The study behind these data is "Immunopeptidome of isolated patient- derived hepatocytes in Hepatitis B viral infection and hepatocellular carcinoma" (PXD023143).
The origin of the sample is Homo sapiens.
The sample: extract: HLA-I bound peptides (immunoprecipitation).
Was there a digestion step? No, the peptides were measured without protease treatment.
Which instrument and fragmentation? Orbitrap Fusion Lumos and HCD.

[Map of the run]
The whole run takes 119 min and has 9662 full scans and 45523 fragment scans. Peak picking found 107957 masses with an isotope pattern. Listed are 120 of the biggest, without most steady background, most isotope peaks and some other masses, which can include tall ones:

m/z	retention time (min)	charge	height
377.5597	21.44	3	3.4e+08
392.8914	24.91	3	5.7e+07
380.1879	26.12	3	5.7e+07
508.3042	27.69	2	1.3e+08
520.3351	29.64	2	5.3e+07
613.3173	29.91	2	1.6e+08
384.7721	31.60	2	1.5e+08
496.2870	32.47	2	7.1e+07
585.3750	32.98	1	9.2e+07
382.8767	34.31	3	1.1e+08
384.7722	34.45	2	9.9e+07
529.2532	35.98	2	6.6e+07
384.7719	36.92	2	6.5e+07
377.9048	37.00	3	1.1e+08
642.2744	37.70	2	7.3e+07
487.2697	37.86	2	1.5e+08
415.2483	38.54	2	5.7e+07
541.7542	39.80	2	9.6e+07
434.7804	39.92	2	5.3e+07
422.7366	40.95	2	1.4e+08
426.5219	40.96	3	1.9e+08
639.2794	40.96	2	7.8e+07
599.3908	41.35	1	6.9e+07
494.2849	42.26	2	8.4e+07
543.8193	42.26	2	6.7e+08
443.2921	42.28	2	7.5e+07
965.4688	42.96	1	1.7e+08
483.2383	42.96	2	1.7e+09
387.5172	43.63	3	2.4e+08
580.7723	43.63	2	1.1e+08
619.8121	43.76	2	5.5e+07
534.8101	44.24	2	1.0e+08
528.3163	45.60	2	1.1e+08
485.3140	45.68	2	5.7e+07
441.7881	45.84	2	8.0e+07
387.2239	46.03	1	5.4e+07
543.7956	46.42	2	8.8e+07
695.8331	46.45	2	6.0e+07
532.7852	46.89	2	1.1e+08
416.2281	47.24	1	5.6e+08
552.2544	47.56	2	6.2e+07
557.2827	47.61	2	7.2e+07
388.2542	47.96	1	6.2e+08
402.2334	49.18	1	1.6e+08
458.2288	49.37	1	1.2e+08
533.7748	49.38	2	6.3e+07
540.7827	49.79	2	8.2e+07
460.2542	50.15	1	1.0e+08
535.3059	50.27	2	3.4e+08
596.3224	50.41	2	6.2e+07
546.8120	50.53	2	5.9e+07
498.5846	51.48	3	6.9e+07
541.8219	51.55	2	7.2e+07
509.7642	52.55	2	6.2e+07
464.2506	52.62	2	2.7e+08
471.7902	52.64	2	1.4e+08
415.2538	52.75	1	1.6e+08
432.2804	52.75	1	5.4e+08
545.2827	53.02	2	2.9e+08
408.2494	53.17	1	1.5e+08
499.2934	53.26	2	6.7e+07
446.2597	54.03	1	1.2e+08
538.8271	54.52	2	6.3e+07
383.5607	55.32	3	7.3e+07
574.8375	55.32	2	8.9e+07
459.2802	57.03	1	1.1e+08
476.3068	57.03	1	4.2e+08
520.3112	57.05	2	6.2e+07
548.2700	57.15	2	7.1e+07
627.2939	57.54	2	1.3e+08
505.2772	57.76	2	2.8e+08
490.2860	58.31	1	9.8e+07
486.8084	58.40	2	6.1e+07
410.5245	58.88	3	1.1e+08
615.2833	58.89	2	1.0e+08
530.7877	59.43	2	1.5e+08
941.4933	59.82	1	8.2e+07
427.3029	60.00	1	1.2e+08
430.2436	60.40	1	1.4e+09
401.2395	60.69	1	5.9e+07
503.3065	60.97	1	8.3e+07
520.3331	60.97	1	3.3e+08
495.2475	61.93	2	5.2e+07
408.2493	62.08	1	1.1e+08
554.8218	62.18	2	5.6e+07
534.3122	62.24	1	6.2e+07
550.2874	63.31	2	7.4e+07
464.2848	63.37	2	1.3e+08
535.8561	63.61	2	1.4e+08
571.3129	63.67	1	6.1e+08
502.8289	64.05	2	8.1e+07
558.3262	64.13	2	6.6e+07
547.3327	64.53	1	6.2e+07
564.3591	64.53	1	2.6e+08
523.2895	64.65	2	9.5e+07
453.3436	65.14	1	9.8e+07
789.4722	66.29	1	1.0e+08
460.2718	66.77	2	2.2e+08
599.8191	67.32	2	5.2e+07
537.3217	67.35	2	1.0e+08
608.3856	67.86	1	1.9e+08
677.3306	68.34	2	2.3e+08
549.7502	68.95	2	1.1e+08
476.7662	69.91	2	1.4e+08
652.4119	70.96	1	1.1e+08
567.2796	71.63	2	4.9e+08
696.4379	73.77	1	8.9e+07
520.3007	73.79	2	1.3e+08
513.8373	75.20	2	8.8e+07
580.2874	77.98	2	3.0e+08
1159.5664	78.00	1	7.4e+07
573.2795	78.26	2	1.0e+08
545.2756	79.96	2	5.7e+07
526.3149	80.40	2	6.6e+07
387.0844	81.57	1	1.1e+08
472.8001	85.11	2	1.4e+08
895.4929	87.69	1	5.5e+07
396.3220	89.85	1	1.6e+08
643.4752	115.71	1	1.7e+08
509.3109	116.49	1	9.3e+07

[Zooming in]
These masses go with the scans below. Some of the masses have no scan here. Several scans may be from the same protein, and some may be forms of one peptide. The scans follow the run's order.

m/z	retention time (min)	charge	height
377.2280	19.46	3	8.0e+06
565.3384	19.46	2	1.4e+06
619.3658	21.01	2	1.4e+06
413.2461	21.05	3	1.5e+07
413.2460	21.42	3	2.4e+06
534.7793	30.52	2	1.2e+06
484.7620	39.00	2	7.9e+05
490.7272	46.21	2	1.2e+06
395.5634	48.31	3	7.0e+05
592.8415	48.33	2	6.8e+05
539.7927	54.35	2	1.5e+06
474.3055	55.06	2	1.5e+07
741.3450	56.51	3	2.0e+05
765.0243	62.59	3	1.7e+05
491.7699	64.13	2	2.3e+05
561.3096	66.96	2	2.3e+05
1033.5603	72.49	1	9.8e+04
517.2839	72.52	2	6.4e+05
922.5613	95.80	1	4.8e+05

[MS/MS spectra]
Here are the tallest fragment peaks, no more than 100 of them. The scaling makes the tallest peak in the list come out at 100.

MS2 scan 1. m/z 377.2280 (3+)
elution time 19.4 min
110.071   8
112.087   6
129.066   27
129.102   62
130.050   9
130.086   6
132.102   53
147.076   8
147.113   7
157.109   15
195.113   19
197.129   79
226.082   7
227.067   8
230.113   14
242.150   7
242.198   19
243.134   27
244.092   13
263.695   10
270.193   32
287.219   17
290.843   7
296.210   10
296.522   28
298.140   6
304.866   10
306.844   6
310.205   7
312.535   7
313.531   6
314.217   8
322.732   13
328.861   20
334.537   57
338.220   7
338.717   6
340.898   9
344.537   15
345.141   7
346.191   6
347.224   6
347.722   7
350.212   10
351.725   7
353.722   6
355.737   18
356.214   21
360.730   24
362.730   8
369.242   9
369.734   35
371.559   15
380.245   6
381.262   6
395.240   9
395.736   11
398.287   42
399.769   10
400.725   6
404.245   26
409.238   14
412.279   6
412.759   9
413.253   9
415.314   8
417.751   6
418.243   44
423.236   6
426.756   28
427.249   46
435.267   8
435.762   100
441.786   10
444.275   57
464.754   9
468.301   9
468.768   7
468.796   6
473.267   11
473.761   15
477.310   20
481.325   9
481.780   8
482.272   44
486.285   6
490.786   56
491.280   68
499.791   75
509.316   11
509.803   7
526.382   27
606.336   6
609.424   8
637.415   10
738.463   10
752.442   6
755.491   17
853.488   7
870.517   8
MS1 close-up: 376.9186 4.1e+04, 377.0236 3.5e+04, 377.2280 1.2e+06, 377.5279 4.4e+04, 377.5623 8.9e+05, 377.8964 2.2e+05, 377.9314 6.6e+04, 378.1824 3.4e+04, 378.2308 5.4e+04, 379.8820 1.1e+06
Putative IDs:
1. RIKKTQDQI 99%
Source protein: LIM and SH3 domain protein 1 (LASP1, Q14847)
Ion assignments:
112.087	imm. R-NH3
132.102	y1
242.150	y2-H2O
242.198	a2
243.134	y2-NH3
263.695	b4 2+
270.193	b2
314.217	b5 2+
345.141	internal TQD
369.242	b6-H2O 2+
369.734	b6-NH3 2+
381.262	b3-NH3
398.287	b3
426.756	b7-H2O 2+
427.249	b7-NH3 2+
435.762	b7 2+
490.786	b8-H2O 2+
491.280	b8-NH3 2+
499.791	b8 2+
526.382	b4
609.424	b5-H2O
738.463	b6-NH3
755.491	b6
853.488	b7-NH3
870.517	b7

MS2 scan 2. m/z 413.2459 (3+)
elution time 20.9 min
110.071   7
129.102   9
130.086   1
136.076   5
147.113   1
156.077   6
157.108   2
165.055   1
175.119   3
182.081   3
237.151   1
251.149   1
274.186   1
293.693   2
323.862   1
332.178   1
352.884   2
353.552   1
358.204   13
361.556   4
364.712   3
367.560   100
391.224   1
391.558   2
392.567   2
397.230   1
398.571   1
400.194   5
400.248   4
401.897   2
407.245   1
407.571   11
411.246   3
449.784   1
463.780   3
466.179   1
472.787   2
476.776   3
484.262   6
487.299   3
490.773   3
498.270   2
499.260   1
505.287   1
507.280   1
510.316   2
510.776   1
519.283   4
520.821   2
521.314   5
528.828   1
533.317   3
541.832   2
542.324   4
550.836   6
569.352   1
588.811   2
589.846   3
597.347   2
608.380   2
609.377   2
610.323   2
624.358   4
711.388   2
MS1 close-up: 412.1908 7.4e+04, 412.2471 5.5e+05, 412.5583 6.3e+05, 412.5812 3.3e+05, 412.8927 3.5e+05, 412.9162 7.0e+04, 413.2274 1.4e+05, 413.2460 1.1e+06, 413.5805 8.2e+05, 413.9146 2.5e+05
Putative IDs:
1. RRTSINVVRH 99%
Source protein: Carbamoyl-phosphate synthase [ammonia], mitochondrial (CPS1, P31327)
Ion assignments:
110.071	imm. H
156.077	y1
157.108	b2 2+
251.149	b4 2+
364.712	b6 2+
397.230	b3-NH3
407.245	precursor-H2O 3+
407.571	precursor-NH3 3+
411.246	y3
463.780	b8 2+
484.262	b4-NH3
510.316	y4
533.317	b9-NH3 2+
541.832	b9 2+
597.347	b5-NH3
624.358	y5
711.388	b6-NH3

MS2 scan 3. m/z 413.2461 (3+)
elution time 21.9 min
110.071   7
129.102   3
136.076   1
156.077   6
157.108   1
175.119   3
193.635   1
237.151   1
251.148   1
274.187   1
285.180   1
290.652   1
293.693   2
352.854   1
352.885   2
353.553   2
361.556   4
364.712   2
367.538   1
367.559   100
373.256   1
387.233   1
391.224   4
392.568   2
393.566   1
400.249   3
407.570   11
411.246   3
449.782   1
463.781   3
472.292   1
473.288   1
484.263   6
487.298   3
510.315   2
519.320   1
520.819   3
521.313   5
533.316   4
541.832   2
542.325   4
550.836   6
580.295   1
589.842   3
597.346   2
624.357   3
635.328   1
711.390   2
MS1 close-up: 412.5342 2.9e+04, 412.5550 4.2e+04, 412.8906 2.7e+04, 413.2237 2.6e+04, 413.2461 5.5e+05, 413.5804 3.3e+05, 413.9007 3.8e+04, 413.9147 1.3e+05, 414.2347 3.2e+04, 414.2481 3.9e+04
Same precursor as scan 2. Recurring here: that scan's b4 2+, b6 2+, b8 2+, b9 2+, y1, y3, y4 and y5.
Putative IDs:
1. RRTSINVVRH 99%
Source protein: Carbamoyl-phosphate synthase [ammonia], mitochondrial (CPS1, P31327)
Ion assignments:
110.071	imm. H
156.077	y1
157.108	b2 2+
251.148	b4 2+
364.712	b6 2+
407.570	precursor-NH3 3+
411.246	y3
463.781	b8 2+
484.263	b4-NH3
510.315	y4
533.316	b9-NH3 2+
541.832	b9 2+
597.346	b5-NH3
624.357	y5
711.390	b6-NH3

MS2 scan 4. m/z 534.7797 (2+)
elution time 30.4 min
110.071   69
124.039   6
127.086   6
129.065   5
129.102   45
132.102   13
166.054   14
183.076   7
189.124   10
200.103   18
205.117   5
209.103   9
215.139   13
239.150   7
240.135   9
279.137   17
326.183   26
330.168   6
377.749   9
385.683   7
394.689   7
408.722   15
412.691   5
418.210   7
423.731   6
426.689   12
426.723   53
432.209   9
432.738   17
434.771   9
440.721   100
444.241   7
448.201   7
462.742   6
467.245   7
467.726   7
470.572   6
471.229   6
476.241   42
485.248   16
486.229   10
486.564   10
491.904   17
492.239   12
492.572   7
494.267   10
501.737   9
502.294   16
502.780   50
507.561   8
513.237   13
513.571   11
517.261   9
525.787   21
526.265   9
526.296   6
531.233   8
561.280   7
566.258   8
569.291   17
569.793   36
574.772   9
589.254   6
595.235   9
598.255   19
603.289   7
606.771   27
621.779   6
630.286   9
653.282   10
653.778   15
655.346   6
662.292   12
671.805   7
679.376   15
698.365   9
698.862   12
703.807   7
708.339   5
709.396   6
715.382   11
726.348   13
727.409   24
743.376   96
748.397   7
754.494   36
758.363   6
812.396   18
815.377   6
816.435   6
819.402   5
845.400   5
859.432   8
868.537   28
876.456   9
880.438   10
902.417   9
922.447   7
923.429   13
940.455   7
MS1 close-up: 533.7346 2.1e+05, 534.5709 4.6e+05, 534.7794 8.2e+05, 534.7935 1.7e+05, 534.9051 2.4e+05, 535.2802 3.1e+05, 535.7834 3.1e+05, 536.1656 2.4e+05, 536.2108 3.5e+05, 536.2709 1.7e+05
Putative IDs:
1. KQM(+15.99)EPLHAV 99%
Source protein: Na(+)/citrate cotransporter (SLC13A5, Q86YT5)
Ion assignments:
110.071	imm. H
189.124	y2
239.150	b2-H2O
240.135	b2-NH3
326.183	y3
432.209	b7-NH3 2+
440.721	b7 2+
467.726	b8-NH3 2+
476.241	b8 2+
502.780	precursor-CH4SO 2+
526.265	precursor-NH3 2+
630.286	b5
679.376	b6-CH4SO
715.382	a6
726.348	b6-NH3
743.376	b6
748.397	y7-CH4SO
812.396	y7
816.435	b7-CH4SO
876.456	y8-CH4SO
880.438	b7
922.447	y8-H2O
923.429	y8-NH3
940.455	y8

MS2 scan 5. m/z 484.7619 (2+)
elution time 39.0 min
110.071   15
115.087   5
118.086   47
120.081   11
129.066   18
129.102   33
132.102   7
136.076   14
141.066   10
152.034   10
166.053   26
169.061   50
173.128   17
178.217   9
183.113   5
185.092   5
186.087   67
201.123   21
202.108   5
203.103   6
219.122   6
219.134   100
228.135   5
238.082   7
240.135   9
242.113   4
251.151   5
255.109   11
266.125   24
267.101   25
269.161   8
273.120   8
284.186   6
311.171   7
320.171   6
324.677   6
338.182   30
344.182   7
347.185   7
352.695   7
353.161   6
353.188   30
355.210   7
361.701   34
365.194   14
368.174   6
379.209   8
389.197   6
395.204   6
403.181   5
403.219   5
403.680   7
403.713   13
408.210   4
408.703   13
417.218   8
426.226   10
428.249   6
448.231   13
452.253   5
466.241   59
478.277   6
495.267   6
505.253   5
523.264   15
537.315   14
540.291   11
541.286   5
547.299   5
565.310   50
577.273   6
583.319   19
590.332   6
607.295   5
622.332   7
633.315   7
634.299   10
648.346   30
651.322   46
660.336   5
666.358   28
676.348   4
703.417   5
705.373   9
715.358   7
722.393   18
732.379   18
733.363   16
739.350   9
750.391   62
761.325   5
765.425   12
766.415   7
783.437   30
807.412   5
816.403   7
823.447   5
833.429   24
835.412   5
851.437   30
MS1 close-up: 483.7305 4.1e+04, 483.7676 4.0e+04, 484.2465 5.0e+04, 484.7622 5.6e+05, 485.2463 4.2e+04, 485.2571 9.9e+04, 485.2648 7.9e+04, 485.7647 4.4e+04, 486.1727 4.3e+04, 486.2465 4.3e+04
Putative IDs:
1. GQSIHQVTV 99%
Source protein: Signal transducing adapter molecule 2 (STAM2, O75886)
Ion assignments:
110.071	imm. H
118.086	y1
169.061	b2-NH3
186.087	b2
201.123	y2-H2O
219.134	y2
228.135	internal QV
251.151	internal IH
255.109	b3-H2O
266.125	internal HQ
273.120	b3
320.171	internal SIH-H2O
338.182	internal SIH
365.194	internal HQV
379.209	internal IHQ
417.218	b8-H2O 2+
426.226	b8 2+
428.249	y4-H2O
466.241	internal QSIH
478.277	internal IHQV
495.267	a5
505.253	b5-H2O
523.264	b5
565.310	y5-H2O
583.319	y5
633.315	b6-H2O
634.299	b6-NH3
651.322	b6
722.393	a7
732.379	b7-H2O
733.363	b7-NH3
750.391	b7
765.425	y7-H2O
766.415	y7-NH3
783.437	y7
823.447	a8
833.429	b8-H2O
851.437	b8

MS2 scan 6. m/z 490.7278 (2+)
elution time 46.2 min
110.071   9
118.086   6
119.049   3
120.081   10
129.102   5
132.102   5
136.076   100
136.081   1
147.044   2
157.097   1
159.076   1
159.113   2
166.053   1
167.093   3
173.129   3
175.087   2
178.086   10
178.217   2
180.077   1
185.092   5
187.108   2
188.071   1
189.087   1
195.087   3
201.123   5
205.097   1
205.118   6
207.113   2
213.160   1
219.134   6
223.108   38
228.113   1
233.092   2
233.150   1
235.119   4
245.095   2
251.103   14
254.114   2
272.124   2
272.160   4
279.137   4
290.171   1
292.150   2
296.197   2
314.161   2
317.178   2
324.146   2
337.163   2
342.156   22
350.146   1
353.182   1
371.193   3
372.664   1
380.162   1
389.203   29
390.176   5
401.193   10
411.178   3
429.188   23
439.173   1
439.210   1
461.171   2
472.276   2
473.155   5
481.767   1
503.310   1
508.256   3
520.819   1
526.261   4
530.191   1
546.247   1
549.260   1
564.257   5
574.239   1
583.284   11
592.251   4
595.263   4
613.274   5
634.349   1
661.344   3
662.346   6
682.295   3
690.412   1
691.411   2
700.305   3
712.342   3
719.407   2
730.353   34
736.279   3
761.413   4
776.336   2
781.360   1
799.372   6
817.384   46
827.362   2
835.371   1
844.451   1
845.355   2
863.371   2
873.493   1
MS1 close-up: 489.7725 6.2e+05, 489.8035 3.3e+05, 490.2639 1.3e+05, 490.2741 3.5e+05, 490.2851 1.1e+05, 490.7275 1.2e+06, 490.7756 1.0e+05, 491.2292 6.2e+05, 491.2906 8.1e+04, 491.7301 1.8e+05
Putative IDs:
1. YSFGHPSSV 99%
Source protein: Carbamoyl-phosphate synthase [ammonia], mitochondrial (CPS1, P31327)
Ion assignments:
110.071	imm. H
118.086	y1
120.081	imm. F
136.076	imm. Y
157.097	internal PS-CO
167.093	internal GH-CO
185.092	internal PS
187.108	y2-H2O
195.087	internal GH
205.097	internal FG
205.118	y2
223.108	a2
233.092	b2-H2O
235.119	internal HP
251.103	b2
254.114	internal PSS-H2O
272.124	internal PSS
292.150	y3
342.156	internal FGH
371.193	y4-H2O
380.162	b3-H2O
389.203	y4
429.188	internal SFGH
439.210	internal FGHP
508.256	y5-H2O
526.261	y5
564.257	a5
574.239	b5-H2O
583.284	y6
592.251	b5
712.342	y7-H2O
730.353	y7
776.336	b7
799.372	y8-H2O
817.384	y8
835.371	a8
845.355	b8-H2O
863.371	b8

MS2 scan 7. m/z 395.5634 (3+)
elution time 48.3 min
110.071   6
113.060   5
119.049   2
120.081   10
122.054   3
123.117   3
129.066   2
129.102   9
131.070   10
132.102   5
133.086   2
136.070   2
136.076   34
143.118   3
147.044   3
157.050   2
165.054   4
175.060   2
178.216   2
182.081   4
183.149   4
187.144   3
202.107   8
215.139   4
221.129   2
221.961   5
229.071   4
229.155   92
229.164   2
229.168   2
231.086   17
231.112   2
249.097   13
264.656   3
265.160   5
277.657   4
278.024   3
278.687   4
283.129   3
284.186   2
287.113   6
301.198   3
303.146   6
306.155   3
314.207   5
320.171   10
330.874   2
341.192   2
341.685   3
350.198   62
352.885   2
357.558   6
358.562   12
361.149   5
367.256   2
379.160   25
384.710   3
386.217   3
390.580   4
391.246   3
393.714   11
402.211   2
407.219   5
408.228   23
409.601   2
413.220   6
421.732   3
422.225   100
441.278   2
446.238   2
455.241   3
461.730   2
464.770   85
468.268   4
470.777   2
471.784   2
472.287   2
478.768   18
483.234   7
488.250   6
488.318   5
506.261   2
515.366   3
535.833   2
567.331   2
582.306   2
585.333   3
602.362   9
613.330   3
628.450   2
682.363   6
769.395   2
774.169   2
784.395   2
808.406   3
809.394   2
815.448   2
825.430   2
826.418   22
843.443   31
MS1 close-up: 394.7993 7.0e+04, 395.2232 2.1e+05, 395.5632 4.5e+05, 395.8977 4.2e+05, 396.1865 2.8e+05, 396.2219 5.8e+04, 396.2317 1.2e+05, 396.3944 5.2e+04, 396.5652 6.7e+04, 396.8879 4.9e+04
Putative IDs:
1. RRTAVDSGIPL 99%
Source protein: Carbamoyl-phosphate synthase [ammonia], mitochondrial (CPS1, P31327)
Ion assignments:
132.102	y1
229.155	y2
341.192	b6-H2O 2+
341.685	b6-NH3 2+
350.198	b6 2+
384.710	b7-H2O 2+
393.714	b7 2+
413.220	b8-H2O 2+
422.225	b8 2+
468.268	b4-NH3
478.768	b9 2+
567.331	b5-NH3
682.363	b6-NH3
769.395	b7-NH3
815.448	a8
825.430	b8-H2O
826.418	b8-NH3
843.443	b8

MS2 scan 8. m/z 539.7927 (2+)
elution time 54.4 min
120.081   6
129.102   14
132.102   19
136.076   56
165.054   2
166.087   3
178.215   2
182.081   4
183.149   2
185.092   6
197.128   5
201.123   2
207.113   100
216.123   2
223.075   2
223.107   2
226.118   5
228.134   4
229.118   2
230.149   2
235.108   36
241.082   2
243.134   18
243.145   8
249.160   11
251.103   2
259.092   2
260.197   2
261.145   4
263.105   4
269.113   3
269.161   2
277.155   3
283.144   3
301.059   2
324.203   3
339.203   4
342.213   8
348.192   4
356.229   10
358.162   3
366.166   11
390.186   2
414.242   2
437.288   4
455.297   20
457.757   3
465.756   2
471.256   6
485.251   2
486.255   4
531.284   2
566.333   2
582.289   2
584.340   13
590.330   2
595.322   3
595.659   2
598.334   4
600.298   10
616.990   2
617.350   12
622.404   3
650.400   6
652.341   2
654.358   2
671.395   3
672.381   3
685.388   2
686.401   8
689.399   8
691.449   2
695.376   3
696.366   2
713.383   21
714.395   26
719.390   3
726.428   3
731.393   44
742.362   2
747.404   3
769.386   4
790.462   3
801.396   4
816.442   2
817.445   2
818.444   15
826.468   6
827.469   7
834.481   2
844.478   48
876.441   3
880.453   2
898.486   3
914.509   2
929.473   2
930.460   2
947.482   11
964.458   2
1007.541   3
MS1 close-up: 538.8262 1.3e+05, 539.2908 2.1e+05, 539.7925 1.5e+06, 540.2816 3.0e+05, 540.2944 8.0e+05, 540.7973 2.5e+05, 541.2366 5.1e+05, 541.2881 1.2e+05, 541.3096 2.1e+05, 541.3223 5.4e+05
Putative IDs:
1. AYINKVEEL 99%
Source protein: Acyl-CoA-binding protein (DBI, P07108)
Ion assignments:
132.102	y1
136.076	imm. Y
207.113	a2
228.134	internal IN
229.118	internal VE
235.108	b2
241.082	internal EE-H2O
243.134	y2-H2O
243.145	internal NK
249.160	internal YI-CO
259.092	internal EE
261.145	y2
277.155	internal YI
342.213	internal NKV
348.192	b3
356.229	internal INK
358.162	internal VEE
390.186	y3
455.297	internal INKV
471.256	internal NKVE
531.284	precursor-NH3 2+
590.330	b5
617.350	y5
689.399	b6
713.383	y6-H2O
731.393	y6
818.444	b7
826.468	y7-H2O
844.478	y7
929.473	b8-H2O
930.460	b8-NH3
947.482	b8
1007.541	y8
Probably mixed in: LSDIGSGIRY/2 at m/z 540.79, with y1 182.081, b2 201.123, b5 486.255, y5 595.322, y6 652.341, y8 880.453

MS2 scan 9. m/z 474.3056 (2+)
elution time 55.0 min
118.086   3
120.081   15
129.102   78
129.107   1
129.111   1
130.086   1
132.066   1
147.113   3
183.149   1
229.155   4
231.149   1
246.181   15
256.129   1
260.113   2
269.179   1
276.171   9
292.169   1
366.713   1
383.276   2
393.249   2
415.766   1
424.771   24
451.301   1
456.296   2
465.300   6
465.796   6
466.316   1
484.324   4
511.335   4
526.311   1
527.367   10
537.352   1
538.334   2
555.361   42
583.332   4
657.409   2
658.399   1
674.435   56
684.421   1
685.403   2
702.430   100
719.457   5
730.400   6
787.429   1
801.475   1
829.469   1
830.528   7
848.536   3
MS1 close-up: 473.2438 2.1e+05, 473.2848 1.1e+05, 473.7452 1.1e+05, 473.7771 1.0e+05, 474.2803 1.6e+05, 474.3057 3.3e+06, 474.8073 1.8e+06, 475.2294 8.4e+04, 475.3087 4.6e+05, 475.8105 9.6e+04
Putative IDs:
1. RILTAFKV 99%
Source protein: Carbamoyl-phosphate synthase [ammonia], mitochondrial (CPS1, P31327)
Ion assignments:
118.086	y1
120.081	imm. F
229.155	y2-NH3
246.181	y2
269.179	b5-H2O 2+
276.171	internal FK
383.276	b3
393.249	y3
415.766	b7 2+
465.300	precursor-H2O 2+
465.796	precursor-NH3 2+
466.316	b4-H2O
484.324	b4
527.367	a5
537.352	b5-H2O
538.334	b5-NH3
555.361	b5
674.435	a6
684.421	b6-H2O
685.403	b6-NH3
702.430	b6
830.528	b7

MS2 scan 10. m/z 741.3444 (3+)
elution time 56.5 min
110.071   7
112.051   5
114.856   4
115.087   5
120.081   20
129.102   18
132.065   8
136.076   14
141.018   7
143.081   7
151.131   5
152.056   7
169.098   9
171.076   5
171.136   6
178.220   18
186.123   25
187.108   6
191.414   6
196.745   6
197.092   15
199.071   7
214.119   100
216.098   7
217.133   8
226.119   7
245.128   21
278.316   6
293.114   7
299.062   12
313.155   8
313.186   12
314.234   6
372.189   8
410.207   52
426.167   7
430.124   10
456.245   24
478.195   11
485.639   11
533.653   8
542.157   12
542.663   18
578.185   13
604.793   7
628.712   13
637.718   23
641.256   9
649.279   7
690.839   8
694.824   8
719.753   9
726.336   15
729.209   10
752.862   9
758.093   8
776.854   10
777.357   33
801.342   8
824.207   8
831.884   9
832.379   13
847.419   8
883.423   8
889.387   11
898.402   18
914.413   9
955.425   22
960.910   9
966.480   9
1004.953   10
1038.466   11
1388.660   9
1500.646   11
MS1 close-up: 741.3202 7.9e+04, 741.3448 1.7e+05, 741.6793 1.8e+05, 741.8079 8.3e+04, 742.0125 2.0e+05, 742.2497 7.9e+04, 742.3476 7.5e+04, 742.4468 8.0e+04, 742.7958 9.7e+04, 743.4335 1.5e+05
Putative IDs:
1. VNVNDQTNEGIM(+15.99)HESKPFF 99%
Source protein: Carbamoyl-phosphate synthase [ammonia], mitochondrial (CPS1, P31327)
Ion assignments:
110.071	imm. H
120.081	imm. F
186.123	a2
197.092	b2-NH3
214.119	b2
313.155	y2
313.186	b3
410.207	y3
604.793	y10 2+
726.336	y12 2+
776.854	y13 2+
831.884	y14-H2O 2+
832.379	y14-NH3 2+
889.387	y15-H2O 2+
898.402	y15 2+
955.425	b17 2+
1004.953	y17 2+
1038.466	y8

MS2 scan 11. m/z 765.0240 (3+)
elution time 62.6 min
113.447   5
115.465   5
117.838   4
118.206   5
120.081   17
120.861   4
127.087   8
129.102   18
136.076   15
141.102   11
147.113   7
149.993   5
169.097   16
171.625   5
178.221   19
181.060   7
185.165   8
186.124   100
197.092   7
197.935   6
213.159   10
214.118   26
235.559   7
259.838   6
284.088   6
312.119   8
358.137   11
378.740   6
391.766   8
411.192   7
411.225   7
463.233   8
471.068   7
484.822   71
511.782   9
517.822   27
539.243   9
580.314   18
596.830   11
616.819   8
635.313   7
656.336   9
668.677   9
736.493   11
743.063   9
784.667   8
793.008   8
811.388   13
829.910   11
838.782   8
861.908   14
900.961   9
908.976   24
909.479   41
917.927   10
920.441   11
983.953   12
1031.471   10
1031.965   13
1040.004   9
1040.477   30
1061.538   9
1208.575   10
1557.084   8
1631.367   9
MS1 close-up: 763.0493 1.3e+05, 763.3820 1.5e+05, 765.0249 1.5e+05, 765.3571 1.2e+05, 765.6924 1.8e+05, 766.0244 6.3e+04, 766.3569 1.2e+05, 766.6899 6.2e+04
Putative IDs:
1. NVNDQTNEGIM(+15.99)HESKPFFAV 90%
Source protein: Carbamoyl-phosphate synthase [ammonia], mitochondrial (CPS1, P31327)
Ion assignments:
120.081	imm. F
186.124	a2
197.092	b2-NH3
214.118	b2
358.137	internal NDQ
463.233	internal PFFA
580.314	y5
811.388	y14 2+
829.910	y15-CH4SO 2+
861.908	y15 2+
1031.471	y18-H2O 2+
1031.965	y18-NH3 2+
1040.477	y18 2+
1061.538	y9
1208.575	y10

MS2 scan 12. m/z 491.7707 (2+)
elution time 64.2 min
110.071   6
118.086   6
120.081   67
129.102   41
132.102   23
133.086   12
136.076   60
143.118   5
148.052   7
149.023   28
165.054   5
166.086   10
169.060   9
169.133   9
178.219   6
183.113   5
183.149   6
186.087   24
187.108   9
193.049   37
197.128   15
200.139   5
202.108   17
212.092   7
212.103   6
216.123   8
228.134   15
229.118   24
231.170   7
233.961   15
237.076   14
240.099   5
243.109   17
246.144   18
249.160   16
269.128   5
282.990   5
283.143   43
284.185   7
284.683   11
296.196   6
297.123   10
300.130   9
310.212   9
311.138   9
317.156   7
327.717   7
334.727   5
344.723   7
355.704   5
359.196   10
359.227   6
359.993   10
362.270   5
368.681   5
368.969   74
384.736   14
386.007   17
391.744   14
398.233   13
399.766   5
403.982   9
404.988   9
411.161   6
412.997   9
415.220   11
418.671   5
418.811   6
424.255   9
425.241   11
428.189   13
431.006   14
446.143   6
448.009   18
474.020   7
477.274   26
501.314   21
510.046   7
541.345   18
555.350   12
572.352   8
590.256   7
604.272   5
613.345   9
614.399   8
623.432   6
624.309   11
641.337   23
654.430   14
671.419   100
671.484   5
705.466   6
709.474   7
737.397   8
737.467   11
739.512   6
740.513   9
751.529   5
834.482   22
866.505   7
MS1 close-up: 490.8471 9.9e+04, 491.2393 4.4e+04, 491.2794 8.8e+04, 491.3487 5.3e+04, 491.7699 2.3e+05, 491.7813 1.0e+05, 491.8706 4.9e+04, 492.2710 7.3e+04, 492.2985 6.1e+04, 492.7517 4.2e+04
Putative IDs:
1. GQNQPVLNI 90%
Source protein: Carbamoyl-phosphate synthase [ammonia], mitochondrial (CPS1, P31327)
Ion assignments:
132.102	y1
169.060	b2-NH3
186.087	b2
228.134	y2-H2O
229.118	y2-NH3
246.144	y2
300.130	b3
359.227	y3
411.161	b4-NH3
428.189	b4
555.350	y5
624.309	b6
737.397	b7
Probably mixed in: FYGIIRNV/2 at m/z 491.28, with y1 118.086, b2 311.138, y4 501.314, y5 614.399, y6 671.419, y7 834.482

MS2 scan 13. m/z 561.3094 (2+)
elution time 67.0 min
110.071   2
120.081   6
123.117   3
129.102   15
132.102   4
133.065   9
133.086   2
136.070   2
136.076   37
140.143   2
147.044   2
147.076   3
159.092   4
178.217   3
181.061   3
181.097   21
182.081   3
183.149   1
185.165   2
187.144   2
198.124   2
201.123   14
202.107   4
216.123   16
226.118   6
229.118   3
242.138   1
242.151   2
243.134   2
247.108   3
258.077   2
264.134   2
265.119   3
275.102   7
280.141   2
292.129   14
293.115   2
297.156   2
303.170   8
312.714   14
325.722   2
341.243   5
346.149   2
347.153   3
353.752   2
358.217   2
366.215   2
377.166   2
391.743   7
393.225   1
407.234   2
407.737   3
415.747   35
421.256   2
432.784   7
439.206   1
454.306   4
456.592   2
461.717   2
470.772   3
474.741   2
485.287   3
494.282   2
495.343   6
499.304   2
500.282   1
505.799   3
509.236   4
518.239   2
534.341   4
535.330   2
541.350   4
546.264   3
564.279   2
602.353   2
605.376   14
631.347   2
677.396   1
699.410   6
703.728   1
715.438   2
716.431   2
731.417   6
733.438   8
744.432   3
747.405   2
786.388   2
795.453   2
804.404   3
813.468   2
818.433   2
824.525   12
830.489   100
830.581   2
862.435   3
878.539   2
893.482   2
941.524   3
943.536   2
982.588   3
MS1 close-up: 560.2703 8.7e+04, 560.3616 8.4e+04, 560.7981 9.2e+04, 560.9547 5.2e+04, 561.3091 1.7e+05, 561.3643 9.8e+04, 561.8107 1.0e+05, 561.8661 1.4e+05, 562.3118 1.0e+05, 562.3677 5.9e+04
Putative IDs:
1. YQPQAIFRV 99%
Source protein: Notchless protein homolog 1 (NLE1, Q9NVX2)
Ion assignments:
120.081	imm. F
136.076	imm. Y
198.124	internal QP-CO
226.118	internal QP
264.134	a2
275.102	b2-NH3
292.129	b2
297.156	internal PQA
407.234	y7-NH3 2+
415.747	y7 2+
421.256	y3
534.341	y4
605.376	y5
733.438	y6
813.468	y7-NH3
830.489	y7
941.524	y8-NH3

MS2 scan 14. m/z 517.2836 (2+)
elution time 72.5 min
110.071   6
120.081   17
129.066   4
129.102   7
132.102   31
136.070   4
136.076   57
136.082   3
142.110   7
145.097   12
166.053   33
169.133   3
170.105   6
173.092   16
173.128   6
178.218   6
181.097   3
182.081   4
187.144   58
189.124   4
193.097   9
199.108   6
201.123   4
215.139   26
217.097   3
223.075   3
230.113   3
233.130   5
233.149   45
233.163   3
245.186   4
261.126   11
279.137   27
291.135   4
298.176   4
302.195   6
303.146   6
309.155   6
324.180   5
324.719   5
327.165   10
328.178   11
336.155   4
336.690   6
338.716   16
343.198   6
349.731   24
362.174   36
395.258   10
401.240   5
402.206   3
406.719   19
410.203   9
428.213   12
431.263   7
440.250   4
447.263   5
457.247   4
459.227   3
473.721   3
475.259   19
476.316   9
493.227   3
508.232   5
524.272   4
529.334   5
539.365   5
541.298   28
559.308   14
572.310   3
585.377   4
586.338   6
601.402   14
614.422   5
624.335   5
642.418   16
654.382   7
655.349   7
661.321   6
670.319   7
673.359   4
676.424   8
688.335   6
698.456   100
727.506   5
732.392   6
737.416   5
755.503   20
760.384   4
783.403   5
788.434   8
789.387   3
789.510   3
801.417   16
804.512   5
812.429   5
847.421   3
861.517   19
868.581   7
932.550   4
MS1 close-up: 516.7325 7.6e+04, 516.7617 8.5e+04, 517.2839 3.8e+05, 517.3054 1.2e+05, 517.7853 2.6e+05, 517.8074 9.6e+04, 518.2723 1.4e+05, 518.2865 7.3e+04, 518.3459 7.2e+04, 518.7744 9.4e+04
Putative IDs:
1. TLM(+15.99)LPTQTI 99%
Source protein: Carbamoyl-phosphate synthase [ammonia], mitochondrial (CPS1, P31327)
Ion assignments:
132.102	y1
187.144	a2
215.139	b2
233.149	y2
298.176	b3-CH4SO
309.155	internal PTQ-H2O
327.165	internal PTQ
343.198	y3-H2O
362.174	b3
428.213	internal PTQT
440.250	internal LPTQ
447.263	a4
457.247	b4-H2O
459.227	internal M(+15.99)LPT
475.259	b4
541.298	y5-H2O
559.308	y5
572.310	b5
654.382	y6-H2O
655.349	b6-H2O
673.359	b6
737.416	b7-CH4SO
783.403	b7-H2O
801.417	b7
Probably mixed in: TAYPSLRLL/2 at m/z 517.31, with b2 173.092, y2 245.186, b3 336.155, y5 601.402, y6 698.456, y7 861.517, y8 932.550

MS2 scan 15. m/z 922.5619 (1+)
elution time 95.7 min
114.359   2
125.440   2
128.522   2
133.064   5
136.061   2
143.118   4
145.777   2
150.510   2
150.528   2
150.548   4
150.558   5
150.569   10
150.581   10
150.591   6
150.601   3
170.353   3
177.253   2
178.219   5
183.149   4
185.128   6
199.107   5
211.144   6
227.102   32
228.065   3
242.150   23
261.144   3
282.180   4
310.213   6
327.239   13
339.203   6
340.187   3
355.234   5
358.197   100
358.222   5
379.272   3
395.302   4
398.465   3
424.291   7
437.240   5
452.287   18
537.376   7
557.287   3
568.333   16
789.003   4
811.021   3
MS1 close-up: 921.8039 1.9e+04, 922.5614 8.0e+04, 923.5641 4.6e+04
Putative IDs:
1. ALGIPLPEI 50%
2. ALGIPLPEL 50%
The I/L forms fit the peaks equally well.
Source protein: Carbamoyl-phosphate synthase [ammonia], mitochondrial (CPS1, P31327) (or a close relative)
Ion assignments (first sequence):
183.149	internal IP-CO
185.128	b2
199.107	internal PE-CO
211.144	internal IP
227.102	internal PE
242.150	b3
261.144	y2
327.239	a4
340.187	y3-H2O
355.234	b4
358.197	y3
424.291	a5
437.240	internal PLPE
452.287	b5
568.333	y5

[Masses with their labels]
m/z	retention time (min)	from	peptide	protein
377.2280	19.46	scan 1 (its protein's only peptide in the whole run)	RIKKTQDQI	LASP1 (rests on one peptide)
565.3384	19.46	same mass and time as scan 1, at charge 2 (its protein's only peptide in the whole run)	RIKKTQDQI	LASP1 (rests on one peptide)
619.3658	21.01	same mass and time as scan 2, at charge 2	RRTSINVVRH	CPS1
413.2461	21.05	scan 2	RRTSINVVRH	CPS1
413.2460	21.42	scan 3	RRTSINVVRH	CPS1
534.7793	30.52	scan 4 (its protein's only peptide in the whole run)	KQM(+15.99)EPLHAV	SLC13A5 (rests on one peptide)
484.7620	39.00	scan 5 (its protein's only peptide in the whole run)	GQSIHQVTV	STAM2 (rests on one peptide)
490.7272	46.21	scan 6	YSFGHPSSV	CPS1
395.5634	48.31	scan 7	RRTAVDSGIPL	CPS1
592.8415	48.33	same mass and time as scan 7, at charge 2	RRTAVDSGIPL	CPS1
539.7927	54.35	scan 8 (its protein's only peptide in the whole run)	AYINKVEEL	DBI (rests on one peptide)
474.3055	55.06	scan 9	RILTAFKV	CPS1
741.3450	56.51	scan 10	VNVNDQTNEGIM(+15.99)HESKPFF	CPS1
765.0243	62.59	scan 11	NVNDQTNEGIM(+15.99)HESKPFFAV	CPS1
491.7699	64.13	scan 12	GQNQPVLNI	CPS1
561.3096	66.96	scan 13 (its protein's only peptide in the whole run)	YQPQAIFRV	NLE1 (rests on one peptide)
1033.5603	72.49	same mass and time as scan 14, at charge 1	TLM(+15.99)LPTQTI	CPS1
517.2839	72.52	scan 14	TLM(+15.99)LPTQTI	CPS1
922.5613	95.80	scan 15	ALGIPLPEI (I or L uncertain)	CPS1 (or a close relative)

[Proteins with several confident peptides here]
- Scans 2, 3, 6, 7, 9, 10, 11, 12, 14 and 15: 9 peptides of Carbamoyl-phosphate synthase [ammonia], mitochondrial (CPS1, P31327). These scans cover residues 3-10, 59-67, 317-325, 354-374, 681-690, 742-750, 1207-1215 and 1453-1463 of its 1500 residues. 1 of the peptides could also come from a close relative.